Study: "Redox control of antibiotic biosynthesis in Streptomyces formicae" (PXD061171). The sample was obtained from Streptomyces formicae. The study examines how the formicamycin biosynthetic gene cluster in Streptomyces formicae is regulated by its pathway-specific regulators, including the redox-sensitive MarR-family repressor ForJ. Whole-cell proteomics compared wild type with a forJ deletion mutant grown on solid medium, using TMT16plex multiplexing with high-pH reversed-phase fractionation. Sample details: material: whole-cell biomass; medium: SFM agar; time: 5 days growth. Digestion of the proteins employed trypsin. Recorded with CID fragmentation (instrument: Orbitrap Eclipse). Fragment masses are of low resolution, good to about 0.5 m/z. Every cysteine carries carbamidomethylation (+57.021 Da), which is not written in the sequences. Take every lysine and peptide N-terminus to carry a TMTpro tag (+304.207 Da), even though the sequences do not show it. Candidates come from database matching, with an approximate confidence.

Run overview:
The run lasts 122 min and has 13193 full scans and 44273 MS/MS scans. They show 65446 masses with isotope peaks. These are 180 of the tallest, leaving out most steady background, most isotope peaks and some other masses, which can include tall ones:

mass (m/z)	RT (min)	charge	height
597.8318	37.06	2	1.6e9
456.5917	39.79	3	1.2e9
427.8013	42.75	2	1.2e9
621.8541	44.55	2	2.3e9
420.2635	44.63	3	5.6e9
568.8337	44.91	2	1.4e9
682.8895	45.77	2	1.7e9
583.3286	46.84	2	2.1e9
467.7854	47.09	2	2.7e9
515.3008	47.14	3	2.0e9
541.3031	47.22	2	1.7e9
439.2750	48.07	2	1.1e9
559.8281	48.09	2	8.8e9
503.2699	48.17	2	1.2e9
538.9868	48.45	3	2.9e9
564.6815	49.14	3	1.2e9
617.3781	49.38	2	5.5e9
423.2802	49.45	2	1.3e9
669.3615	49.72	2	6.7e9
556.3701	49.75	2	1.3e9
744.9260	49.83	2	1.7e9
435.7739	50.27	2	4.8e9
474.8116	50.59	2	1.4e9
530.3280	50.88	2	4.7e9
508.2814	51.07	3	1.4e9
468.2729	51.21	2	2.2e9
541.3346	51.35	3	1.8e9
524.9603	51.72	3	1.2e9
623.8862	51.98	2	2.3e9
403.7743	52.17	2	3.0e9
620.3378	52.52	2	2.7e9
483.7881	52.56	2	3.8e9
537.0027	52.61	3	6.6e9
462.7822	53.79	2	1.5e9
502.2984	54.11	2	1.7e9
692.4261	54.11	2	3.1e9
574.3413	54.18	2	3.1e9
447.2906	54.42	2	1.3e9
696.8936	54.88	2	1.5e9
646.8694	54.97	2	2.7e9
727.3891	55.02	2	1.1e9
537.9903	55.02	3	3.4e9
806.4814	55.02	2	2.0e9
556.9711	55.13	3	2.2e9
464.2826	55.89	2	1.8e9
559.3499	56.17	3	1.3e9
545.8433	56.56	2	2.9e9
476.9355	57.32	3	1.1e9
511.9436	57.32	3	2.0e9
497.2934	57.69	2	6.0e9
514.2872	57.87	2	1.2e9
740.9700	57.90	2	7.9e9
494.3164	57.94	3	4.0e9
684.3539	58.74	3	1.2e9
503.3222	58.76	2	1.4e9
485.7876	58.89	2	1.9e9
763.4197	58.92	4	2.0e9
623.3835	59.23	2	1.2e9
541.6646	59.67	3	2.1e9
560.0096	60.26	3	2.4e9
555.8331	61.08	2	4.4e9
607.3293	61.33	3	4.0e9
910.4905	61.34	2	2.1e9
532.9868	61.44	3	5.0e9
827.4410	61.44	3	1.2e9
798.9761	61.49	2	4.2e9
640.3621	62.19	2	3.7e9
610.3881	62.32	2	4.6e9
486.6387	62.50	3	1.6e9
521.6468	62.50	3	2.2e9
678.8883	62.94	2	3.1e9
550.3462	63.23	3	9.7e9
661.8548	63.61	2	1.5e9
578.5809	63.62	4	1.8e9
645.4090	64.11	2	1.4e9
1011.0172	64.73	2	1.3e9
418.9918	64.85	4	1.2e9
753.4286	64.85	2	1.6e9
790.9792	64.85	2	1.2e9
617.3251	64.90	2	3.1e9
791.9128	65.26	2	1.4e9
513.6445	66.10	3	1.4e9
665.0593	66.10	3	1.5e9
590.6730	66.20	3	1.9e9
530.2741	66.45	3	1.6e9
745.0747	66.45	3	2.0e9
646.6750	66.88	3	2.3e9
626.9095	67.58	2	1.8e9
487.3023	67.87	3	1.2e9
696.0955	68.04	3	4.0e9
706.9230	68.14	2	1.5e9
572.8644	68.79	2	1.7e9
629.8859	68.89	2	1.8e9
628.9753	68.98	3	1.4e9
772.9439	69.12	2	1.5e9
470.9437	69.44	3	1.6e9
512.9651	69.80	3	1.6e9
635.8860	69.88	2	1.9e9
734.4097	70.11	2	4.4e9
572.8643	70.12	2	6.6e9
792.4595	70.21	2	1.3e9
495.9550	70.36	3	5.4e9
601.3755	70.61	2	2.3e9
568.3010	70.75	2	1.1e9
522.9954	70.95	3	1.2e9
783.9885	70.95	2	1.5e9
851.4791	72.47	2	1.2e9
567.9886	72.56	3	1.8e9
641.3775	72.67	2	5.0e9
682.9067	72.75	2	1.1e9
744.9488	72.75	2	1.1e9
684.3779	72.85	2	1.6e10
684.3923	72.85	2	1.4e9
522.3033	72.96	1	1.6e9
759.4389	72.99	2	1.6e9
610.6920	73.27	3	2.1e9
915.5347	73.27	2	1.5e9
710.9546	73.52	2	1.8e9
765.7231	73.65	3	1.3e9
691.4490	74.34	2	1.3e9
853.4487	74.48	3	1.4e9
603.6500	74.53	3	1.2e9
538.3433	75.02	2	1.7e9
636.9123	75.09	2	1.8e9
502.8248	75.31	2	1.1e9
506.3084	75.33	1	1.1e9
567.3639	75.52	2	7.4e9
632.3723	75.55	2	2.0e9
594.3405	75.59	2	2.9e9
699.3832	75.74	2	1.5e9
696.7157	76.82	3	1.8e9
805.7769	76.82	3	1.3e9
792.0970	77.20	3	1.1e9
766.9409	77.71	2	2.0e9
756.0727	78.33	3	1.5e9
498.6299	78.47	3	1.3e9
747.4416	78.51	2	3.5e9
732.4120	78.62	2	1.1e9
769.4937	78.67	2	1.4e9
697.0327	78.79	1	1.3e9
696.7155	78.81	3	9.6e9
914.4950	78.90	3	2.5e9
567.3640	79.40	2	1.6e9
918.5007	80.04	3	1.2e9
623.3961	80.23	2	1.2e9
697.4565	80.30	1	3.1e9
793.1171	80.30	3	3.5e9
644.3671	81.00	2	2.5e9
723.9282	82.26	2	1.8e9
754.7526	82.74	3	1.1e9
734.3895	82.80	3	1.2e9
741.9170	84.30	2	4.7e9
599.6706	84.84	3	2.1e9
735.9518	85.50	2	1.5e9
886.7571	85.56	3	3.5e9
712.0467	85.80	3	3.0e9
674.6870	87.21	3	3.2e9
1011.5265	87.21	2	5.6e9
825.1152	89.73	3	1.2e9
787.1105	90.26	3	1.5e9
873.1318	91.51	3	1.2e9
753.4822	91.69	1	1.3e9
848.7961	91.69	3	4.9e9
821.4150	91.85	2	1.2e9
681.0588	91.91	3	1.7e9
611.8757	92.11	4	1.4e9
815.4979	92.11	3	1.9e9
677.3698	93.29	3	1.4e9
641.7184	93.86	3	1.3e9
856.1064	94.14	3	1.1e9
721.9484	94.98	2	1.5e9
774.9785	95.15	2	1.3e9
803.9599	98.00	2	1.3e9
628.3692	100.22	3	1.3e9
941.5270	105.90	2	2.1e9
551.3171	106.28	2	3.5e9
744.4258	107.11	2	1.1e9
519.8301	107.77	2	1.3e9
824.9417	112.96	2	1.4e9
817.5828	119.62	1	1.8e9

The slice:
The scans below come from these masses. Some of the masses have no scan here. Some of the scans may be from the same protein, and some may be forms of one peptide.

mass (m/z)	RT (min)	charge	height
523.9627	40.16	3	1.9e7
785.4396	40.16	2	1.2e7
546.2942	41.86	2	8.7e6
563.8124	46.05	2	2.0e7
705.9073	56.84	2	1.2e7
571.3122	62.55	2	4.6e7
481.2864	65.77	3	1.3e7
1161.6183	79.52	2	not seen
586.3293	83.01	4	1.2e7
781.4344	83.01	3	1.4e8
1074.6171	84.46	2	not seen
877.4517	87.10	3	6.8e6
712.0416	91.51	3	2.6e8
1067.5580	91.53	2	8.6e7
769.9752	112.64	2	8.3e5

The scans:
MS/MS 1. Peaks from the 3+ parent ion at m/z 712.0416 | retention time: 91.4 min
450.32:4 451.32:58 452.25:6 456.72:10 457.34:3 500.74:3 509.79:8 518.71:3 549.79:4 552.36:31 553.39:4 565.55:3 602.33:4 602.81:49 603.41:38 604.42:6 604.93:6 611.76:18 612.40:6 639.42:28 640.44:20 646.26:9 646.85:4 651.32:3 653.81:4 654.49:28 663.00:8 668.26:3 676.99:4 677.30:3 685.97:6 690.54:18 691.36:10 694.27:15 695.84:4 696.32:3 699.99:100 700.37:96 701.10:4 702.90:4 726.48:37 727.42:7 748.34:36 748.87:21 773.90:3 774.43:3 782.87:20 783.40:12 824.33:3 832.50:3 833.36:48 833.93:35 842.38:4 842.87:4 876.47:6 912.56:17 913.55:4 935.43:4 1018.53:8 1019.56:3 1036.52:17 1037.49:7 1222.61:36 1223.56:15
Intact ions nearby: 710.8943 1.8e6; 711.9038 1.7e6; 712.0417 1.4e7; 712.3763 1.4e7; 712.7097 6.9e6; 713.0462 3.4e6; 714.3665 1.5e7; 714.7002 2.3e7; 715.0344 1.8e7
Proposed peptides:
1) EVWDTTWWSSTK: very high
Protein: Response regulator transcription factor (J4032_32340, A0ABY3X0K0)
Peak assignments:
451.32  y1+
452.25  y1+ isotope
456.72  y5++
509.79  b6-H2O++
549.79  y6++
552.36  y2+
553.39  y2+ isotope
602.81  b7-H2O++
611.76  b7++
639.42  y3+
695.84  b8-H2O++
726.48  y4+
727.42  y4+ isotope
748.34  b9++
782.87  b10-H2O++
833.36  b11-H2O++
912.56  y5+
913.55  y5+ isotope
935.43  b5+
1018.53  b6-H2O+
1019.56  b6-H2O+ isotope
1036.52  b6+
1037.49  b6+ isotope
1222.61  b7+
1223.56  b7+ isotope

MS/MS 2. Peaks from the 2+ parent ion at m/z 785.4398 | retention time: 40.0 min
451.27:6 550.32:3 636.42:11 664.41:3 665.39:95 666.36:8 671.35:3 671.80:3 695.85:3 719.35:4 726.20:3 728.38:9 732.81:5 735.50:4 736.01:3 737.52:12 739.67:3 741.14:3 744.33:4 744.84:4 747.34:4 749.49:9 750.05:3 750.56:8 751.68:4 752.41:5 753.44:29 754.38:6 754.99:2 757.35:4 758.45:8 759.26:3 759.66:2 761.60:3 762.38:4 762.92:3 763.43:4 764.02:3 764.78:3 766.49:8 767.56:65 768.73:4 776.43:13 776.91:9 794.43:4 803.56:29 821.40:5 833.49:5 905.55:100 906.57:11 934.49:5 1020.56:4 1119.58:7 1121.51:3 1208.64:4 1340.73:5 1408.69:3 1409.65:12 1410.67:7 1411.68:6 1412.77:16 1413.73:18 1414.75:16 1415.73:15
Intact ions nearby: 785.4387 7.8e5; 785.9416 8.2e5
Proposed peptides:
1) GSTDPATGQK: very high
Protein: Superoxide dismutase, Ni (KY5_5396c, A0A291QFZ9)
Peak assignments:
451.27  y1+
550.32  b3+
636.42  y3+
665.39  b4+
666.36  b4+ isotope
737.52  y4+
744.33  b5-H2O+
762.38  b5+
776.43  prec-H2O++
833.49  b6+
905.55  y6+
906.57  y6+ isotope
934.49  b7+
1020.56  y7+
1119.58  b9+
1208.64  y9+

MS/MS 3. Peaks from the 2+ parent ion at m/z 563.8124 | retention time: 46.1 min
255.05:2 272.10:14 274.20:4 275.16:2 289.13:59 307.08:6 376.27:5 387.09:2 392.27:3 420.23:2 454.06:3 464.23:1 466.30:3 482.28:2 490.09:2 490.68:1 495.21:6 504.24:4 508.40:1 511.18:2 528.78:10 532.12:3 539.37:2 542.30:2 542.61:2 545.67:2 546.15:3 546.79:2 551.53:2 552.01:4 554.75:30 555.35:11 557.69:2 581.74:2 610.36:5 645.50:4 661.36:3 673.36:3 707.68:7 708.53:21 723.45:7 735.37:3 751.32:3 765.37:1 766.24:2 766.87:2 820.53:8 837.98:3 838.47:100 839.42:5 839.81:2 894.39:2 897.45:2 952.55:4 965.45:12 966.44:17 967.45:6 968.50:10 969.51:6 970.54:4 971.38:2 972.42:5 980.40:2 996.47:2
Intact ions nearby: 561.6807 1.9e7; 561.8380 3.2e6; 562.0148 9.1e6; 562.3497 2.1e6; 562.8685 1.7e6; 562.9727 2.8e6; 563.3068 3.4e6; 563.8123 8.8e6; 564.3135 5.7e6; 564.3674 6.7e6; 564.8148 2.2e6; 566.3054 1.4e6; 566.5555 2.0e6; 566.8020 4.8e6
Proposed peptides:
1) AYAIDNR: high
Protein: Nitrite reductase [NAD(P)H] small subunit (KY5_2546, A0A291Q805)
Peak assignments:
272.10  y2-NH3+
289.13  y2+
376.27  b1+
539.37  b2+
554.75  prec-H2O++
610.36  b3+
723.45  b4+
751.32  y6+
820.53  b5-H2O+
838.47  b5+
839.42  b5+ isotope
952.55  b6+

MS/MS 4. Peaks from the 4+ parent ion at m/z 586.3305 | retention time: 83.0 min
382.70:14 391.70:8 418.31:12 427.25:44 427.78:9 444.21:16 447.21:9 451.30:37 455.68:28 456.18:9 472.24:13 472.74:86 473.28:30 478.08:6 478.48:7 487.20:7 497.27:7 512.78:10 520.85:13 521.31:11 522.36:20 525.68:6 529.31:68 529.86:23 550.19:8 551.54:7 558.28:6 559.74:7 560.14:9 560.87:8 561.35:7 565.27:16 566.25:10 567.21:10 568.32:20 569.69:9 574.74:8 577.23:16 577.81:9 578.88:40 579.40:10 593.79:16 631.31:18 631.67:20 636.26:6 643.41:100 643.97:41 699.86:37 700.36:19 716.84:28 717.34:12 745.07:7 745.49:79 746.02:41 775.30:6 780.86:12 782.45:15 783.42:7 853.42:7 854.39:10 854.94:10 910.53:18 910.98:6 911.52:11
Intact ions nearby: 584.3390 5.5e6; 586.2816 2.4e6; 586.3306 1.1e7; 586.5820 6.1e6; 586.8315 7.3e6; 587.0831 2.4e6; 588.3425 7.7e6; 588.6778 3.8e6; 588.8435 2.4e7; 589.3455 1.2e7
Proposed peptides:
1) LYSNAGFEVLGDHIAK: very high
Protein: Beta-lactamase class C penicillin binding protein (KY5_2462, A0A291Q6R9)
Peak assignments:
418.31  b1+
451.30  y1+
522.36  y2+
529.31  y7++ or b7++
578.88  y8++
593.79  b8++
643.41  y9++ or b9++
699.86  b10++
716.84  y10++
745.49  y11++
780.86  y12++
782.45  b4+
783.42  b4+ isotope
853.42  b5+
854.39  b13++
910.53  b6+
910.98  b14++

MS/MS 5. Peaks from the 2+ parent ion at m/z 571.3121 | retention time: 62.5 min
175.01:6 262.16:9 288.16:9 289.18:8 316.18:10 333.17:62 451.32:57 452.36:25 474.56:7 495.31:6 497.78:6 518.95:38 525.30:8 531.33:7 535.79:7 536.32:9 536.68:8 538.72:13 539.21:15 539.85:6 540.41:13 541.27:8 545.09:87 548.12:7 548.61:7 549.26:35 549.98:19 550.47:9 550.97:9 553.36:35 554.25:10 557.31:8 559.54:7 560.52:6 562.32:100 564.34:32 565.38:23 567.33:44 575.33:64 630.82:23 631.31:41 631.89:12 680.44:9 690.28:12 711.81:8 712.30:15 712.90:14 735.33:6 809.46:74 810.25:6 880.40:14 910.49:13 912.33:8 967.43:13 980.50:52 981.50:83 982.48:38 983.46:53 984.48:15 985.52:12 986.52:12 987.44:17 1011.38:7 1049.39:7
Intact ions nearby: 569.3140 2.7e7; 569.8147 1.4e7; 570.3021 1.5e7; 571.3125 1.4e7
Proposed peptides:
1) FDLETGR: very high
Protein: Nitrite reductase [NAD(P)H] small subunit (KY5_2546, A0A291Q805)
Peak assignments:
175.01  y1+
288.16  y5++
316.18  y3-NH3+
333.17  y3+
539.21  a2+
549.26  b2-H2O+
557.31  y5-H2O+
562.32  prec-H2O++
567.33  b2+
575.33  y5+
680.44  b3+
690.28  y6+
809.46  b4+
910.49  b5+
967.43  b6+

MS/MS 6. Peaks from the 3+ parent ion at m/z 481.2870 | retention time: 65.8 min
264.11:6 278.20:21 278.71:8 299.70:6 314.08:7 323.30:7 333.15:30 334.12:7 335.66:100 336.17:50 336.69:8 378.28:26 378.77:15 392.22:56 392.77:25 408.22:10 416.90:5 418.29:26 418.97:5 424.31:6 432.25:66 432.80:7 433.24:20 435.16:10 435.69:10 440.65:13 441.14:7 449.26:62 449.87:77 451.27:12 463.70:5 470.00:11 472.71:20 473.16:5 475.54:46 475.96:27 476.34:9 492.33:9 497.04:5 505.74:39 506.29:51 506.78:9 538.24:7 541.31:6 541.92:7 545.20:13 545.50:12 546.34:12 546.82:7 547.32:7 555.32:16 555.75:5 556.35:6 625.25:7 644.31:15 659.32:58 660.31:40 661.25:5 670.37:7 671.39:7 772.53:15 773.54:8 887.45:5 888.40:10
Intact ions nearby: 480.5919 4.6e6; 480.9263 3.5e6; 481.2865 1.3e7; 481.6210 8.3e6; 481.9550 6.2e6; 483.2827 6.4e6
Proposed peptides:
1) LHDLNLVTGR: very high
Protein: Polyketide chain length factor (KY5_6668c, A0A291QJK1)
Peak assignments:
278.20  b2++
333.15  y3+
335.66  b3++
392.22  b4++
418.29  b1+
432.25  y4+
449.26  b5++
475.54  prec-H2O+++
506.29  b6++
545.20  y5+
555.32  b2+ or b7++
659.32  y6+
670.37  b3+
772.53  y7+
773.54  y7+ isotope
887.45  y8+

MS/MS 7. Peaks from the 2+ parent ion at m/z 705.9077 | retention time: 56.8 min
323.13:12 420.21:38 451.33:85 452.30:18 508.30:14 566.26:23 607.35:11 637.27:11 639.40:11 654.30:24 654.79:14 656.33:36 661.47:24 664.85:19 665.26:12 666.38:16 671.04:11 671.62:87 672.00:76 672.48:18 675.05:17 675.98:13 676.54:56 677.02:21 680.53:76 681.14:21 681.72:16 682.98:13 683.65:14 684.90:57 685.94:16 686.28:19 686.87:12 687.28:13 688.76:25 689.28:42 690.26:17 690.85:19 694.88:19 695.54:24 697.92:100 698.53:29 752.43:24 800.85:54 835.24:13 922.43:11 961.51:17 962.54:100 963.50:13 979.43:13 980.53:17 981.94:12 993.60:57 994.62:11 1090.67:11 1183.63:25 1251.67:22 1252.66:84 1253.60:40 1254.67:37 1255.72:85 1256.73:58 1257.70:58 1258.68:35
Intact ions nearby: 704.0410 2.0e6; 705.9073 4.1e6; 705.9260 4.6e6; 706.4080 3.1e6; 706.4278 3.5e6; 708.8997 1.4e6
Proposed peptides: unidentified

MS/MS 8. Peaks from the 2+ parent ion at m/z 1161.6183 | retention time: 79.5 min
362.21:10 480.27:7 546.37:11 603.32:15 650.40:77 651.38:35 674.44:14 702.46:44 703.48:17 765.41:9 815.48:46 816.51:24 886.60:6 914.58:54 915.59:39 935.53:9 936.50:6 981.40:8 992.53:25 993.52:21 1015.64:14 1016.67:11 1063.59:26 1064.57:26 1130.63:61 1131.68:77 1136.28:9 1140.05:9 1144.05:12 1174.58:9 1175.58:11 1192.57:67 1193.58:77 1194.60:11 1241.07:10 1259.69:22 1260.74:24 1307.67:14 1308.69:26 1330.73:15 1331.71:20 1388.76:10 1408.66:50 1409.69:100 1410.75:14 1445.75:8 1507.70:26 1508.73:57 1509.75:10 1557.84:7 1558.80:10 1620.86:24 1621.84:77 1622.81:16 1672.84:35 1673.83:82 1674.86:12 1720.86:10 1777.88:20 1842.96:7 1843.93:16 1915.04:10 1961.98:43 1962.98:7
Proposed peptides:
1) GPSGVLVTDEAGGLDAVAYAR: very high
Protein: Polyketide chain length factor (KY5_6668c, A0A291QJK1)
Peak assignments:
362.21  b1+
480.27  y4+
546.37  b3+
603.32  b4+
650.40  y6+
651.38  y6+ isotope
674.44  a5+
702.46  b5+
703.48  b5+ isotope
765.41  y7+
815.48  b6+
816.51  b6+ isotope
886.60  a7+
914.58  b7+
915.59  b7+ isotope
935.53  y9+
936.50  y9+ isotope
992.53  y10+
1015.64  b8+
1016.67  b8+ isotope
1063.59  y11+
1130.63  b9+
1174.58  y12-H2O+
1175.58  y12-NH3+
1192.57  y12+
1259.69  b10+
1307.67  y13+
1330.73  b11+
1408.66  y14+
1507.70  y15+
1557.84  b14+
1620.86  y16+
1672.84  b15+
1842.96  b17+

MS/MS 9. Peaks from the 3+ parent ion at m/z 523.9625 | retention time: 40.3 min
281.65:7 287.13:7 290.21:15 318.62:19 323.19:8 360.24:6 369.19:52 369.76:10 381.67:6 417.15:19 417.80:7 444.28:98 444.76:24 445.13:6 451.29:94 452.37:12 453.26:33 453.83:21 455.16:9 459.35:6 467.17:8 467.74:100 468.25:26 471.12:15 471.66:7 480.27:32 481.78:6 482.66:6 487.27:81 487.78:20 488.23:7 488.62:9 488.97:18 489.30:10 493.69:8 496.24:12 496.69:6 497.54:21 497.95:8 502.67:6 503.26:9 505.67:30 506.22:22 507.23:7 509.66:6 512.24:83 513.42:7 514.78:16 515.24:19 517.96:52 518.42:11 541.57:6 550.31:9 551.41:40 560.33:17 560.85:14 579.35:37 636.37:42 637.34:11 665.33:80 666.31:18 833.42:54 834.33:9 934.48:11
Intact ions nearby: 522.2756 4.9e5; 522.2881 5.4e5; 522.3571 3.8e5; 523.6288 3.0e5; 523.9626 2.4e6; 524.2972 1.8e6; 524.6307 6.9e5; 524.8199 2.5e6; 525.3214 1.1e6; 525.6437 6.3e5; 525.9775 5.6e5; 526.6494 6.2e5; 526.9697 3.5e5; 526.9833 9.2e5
The same neutral mass as scan 2, in a different charge state and at about the same time. The peaks in common include scan 2's b3+, b4+, b6+, b7+, y1+ and y3+.
Proposed peptides:
1) GSTDPATGQK: very high
Protein: Superoxide dismutase, Ni (KY5_5396c, A0A291QFZ9)
Peak assignments:
290.21  y2++
369.19  y4++
381.67  b5++
417.15  b6++
451.29  y1+
452.37  y1+ isotope
453.26  y6++
467.74  b7++
487.27  b8-H2O++
496.24  b8++
517.96  prec-H2O+++
550.31  b3+
551.41  b9-H2O++
560.33  b9++
579.35  y2+
636.37  y3+
665.33  b4+
666.31  b4+ isotope
833.42  b6+
834.33  b6+ isotope
934.48  b7+

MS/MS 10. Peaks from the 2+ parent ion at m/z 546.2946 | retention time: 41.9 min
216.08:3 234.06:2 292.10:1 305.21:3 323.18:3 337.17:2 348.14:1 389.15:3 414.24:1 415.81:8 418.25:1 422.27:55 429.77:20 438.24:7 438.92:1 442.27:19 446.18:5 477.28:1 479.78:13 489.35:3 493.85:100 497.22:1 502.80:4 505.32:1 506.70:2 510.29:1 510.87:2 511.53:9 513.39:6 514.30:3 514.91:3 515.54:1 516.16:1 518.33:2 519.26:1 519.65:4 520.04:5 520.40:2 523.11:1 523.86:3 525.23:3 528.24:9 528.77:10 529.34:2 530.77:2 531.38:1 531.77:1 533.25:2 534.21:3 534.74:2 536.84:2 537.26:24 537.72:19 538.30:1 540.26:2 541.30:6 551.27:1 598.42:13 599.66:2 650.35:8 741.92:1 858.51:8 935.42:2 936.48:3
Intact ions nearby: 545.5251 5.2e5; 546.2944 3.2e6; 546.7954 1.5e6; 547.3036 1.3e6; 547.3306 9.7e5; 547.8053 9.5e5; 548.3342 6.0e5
Proposed peptides:
1) HVGPYQS: high
Protein: Polyketide chain length factor (KY5_6668c, A0A291QJK1)
Peak assignments:
216.08  y2-H2O+
429.77  b5++
442.27  b1+
493.85  b6++
513.39  a2+
534.21  y5-NH3+
537.26  prec-H2O++
541.30  b2+
598.42  b3+
650.35  y6+
858.51  b5+

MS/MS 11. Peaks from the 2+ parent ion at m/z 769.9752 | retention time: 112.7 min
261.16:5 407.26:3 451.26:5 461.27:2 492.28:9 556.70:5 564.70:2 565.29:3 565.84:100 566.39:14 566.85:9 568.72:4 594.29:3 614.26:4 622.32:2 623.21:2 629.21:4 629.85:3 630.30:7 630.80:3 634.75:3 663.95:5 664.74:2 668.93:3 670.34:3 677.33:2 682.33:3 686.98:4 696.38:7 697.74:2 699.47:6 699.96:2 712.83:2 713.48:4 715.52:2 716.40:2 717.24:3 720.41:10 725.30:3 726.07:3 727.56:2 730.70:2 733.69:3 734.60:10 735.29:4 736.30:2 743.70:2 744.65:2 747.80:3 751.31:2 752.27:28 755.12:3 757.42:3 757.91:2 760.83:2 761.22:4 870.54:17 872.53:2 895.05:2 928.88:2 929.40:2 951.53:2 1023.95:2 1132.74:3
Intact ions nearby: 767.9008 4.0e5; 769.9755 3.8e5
Proposed peptides: none found

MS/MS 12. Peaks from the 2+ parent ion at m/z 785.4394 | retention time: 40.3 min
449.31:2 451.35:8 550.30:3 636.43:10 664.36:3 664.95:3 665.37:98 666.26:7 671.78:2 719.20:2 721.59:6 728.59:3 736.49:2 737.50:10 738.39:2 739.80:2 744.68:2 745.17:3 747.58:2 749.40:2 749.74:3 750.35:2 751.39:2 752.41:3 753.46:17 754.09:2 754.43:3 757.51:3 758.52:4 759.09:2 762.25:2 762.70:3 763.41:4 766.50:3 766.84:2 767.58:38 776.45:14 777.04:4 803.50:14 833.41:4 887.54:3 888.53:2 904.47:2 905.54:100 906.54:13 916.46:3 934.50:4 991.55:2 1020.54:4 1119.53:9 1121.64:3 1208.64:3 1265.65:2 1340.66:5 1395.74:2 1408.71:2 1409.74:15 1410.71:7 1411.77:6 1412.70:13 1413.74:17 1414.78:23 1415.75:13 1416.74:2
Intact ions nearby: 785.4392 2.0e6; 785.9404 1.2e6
Same precursor as scan 2 and at about the same time. The peaks in common include scan 2's b7+, b9+, y1+, y3+, y4+, y6+, y7+ and y9+.
Proposed peptides:
1) GSTDPATGQK: very high
Protein: Superoxide dismutase, Ni (KY5_5396c, A0A291QFZ9)
Peak assignments:
449.31  b2+
451.35  y1+
550.30  b3+
636.43  y3+
665.37  b4+
666.26  b4+ isotope
737.50  y4+
738.39  y4+ isotope
776.45  prec-H2O++
833.41  b6+
887.54  y6-H2O+
905.54  y6+
906.54  y6+ isotope
916.46  b7-H2O+
934.50  b7+
991.55  b8+
1020.54  y7+
1119.53  b9+
1121.64  y8+
1208.64  y9+

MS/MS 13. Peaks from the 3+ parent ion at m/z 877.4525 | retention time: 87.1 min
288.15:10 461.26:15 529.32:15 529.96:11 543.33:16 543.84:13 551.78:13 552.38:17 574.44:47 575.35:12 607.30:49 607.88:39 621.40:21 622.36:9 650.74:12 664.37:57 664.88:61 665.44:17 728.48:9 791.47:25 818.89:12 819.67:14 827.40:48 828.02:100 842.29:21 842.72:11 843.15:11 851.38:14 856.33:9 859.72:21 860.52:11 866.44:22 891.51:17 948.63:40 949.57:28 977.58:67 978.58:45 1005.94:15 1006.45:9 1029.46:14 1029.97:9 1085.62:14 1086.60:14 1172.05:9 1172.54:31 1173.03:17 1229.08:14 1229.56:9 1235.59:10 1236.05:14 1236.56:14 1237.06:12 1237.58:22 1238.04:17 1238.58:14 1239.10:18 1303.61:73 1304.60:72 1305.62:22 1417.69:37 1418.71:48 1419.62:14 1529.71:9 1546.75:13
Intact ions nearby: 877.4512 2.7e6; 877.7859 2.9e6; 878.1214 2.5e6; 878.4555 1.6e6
Proposed peptides:
1) GVLPGYGHQNPNDWGLGFEIR: very high
Protein: Beta-lactamase class C penicillin binding protein (KY5_2462, A0A291Q6R9)
Peak assignments:
288.15  y2+
461.26  b2+
543.33  b8++
574.44  b3+
575.35  b3+ isotope
607.30  b9++
621.40  y5+
622.36  y5+ isotope
664.37  b10++
728.48  b5+
791.47  y7+
827.40  b13++
842.29  y14++
891.51  b6+
948.63  b7+
949.57  b7+ isotope
977.58  y8+
978.58  y8+ isotope
1005.94  b16++
1029.46  y18++
1085.62  b8+ or y19++
1172.54  b19++
1229.08  b20++
1303.61  y11+
1304.60  y11+ isotope
1417.69  y12+

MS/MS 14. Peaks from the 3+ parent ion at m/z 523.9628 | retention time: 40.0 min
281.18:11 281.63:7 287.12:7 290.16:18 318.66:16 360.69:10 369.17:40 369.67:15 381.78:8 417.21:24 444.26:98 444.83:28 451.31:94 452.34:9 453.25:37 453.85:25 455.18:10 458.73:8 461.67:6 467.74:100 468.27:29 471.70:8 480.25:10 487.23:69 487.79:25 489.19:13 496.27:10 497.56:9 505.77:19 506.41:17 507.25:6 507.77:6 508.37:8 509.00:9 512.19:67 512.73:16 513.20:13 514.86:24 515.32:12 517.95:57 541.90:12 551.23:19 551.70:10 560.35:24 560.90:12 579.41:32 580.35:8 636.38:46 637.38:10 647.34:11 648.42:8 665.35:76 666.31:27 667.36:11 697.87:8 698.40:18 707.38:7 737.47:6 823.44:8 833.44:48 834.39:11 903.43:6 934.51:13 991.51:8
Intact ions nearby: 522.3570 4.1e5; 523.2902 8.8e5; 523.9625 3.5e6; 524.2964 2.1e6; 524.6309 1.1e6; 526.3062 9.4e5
The same precursor as scan 9 and at about the same time. The peaks in common include scan 9's b8++, b9++, y1+, y2+, y2++, y3+, y4++ and y6++.
Proposed peptides:
1) GSTDPATGQK: very high
Protein: Superoxide dismutase, Ni (KY5_5396c, A0A291QFZ9)
Peak assignments:
290.16  y2++
318.66  y3++
369.17  y4++
381.78  b5++
417.21  b6++
451.31  y1+
452.34  y1+ isotope
453.25  y6++
458.73  b7-H2O++
467.74  b7++
487.23  b8-H2O++
496.27  b8++
517.95  prec-H2O+++
560.35  b9++
579.41  y2+
580.35  y2+ isotope
636.38  y3+
637.38  y3+ isotope
647.34  b4-H2O+
665.35  b4+
666.31  b4+ isotope
737.47  y4+
833.44  b6+
834.39  b6+ isotope
934.51  b7+
991.51  b8+

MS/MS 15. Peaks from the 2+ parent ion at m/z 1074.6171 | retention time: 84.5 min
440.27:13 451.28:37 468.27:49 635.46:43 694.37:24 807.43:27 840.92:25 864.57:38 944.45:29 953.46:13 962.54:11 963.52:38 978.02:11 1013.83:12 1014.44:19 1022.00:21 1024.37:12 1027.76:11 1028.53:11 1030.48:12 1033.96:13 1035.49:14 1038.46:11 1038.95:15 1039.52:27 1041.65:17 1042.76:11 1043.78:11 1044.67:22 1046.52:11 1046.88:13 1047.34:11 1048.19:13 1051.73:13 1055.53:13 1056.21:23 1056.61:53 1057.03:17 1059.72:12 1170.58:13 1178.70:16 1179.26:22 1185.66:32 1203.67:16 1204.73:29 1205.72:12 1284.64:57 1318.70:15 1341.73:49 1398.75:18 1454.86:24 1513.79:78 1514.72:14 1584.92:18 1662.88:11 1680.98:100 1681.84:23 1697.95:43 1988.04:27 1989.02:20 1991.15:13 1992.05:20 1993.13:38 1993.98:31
Proposed peptides:
1) YPELHQLVNDALK: very high
Protein: Superoxide dismutase, Ni (KY5_5396c, A0A291QFZ9)
Peak assignments:
440.27  a1+
451.28  y1+
468.27  b1+
635.46  y3+
694.37  b3+
807.43  b4+
864.57  y5+
944.45  b5+
963.52  y6+
1055.53  b6-NH3+
1059.72  y7-NH3+
1185.66  b7+
1204.73  y8+
1205.72  y8+ isotope
1284.64  b8+
1341.73  y9+
1398.75  b9+
1454.86  y10+
1513.79  b10+
1514.72  b10+ isotope
1584.92  b11+
1662.88  y12-H2O+
1680.98  y12+
1681.84  y12+ isotope
1697.95  b12+

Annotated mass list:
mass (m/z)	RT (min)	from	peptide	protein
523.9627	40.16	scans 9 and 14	GSTDPATGQK	Superoxide dismutase, Ni (A0A291QFZ9)
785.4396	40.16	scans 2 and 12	GSTDPATGQK	Superoxide dismutase, Ni (A0A291QFZ9)
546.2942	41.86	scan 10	HVGPYQS	Polyketide chain length factor (A0A291QJK1)
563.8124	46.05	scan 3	AYAIDNR	Nitrite reductase [NAD(P)H] small subunit (A0A291Q805)
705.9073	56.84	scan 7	unknown	-
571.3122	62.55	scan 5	FDLETGR	Nitrite reductase [NAD(P)H] small subunit (A0A291Q805)
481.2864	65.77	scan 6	LHDLNLVTGR	Polyketide chain length factor (A0A291QJK1)
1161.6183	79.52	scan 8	GPSGVLVTDEAGGLDAVAYAR	Polyketide chain length factor (A0A291QJK1)
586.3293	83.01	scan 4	LYSNAGFEVLGDHIAK	Beta-lactamase class C penicillin binding protein (A0A291Q6R9)
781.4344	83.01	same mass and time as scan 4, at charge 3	LYSNAGFEVLGDHIAK	Beta-lactamase class C penicillin binding protein (A0A291Q6R9)
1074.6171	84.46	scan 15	YPELHQLVNDALK	Superoxide dismutase, Ni (A0A291QFZ9)
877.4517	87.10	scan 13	GVLPGYGHQNPNDWGLGFEIR	Beta-lactamase class C penicillin binding protein (A0A291Q6R9)
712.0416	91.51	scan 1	EVWDTTWWSSTK	Response regulator transcription factor (A0ABY3X0K0)
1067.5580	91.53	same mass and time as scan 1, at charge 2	EVWDTTWWSSTK	Response regulator transcription factor (A0ABY3X0K0)
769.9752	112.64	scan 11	unknown	-

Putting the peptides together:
- Scans 2, 9, 12, 14 and 15: 2 peptides of Superoxide dismutase, Ni (KY5_5396c, A0A291QFZ9). These scans cover residues 85-97 and 104-113 of its 131 residues.
- Scans 3 and 5: 2 peptides of Nitrite reductase [NAD(P)H] small subunit (KY5_2546, A0A291Q805). These scans cover residues 55-61 and 93-99 of its 116 residues.
- Scans 4 and 13: 2 peptides of Beta-lactamase class C penicillin binding protein (KY5_2462, A0A291Q6R9). These scans cover residues 99-114 and 187-207 of its 273 residues.
- Scans 6, 8 and 10: 3 peptides of Polyketide chain length factor (KY5_6668c, A0A291QJK1). These scans cover residues 128-134, 154-174 and 371-380 of its 415 residues.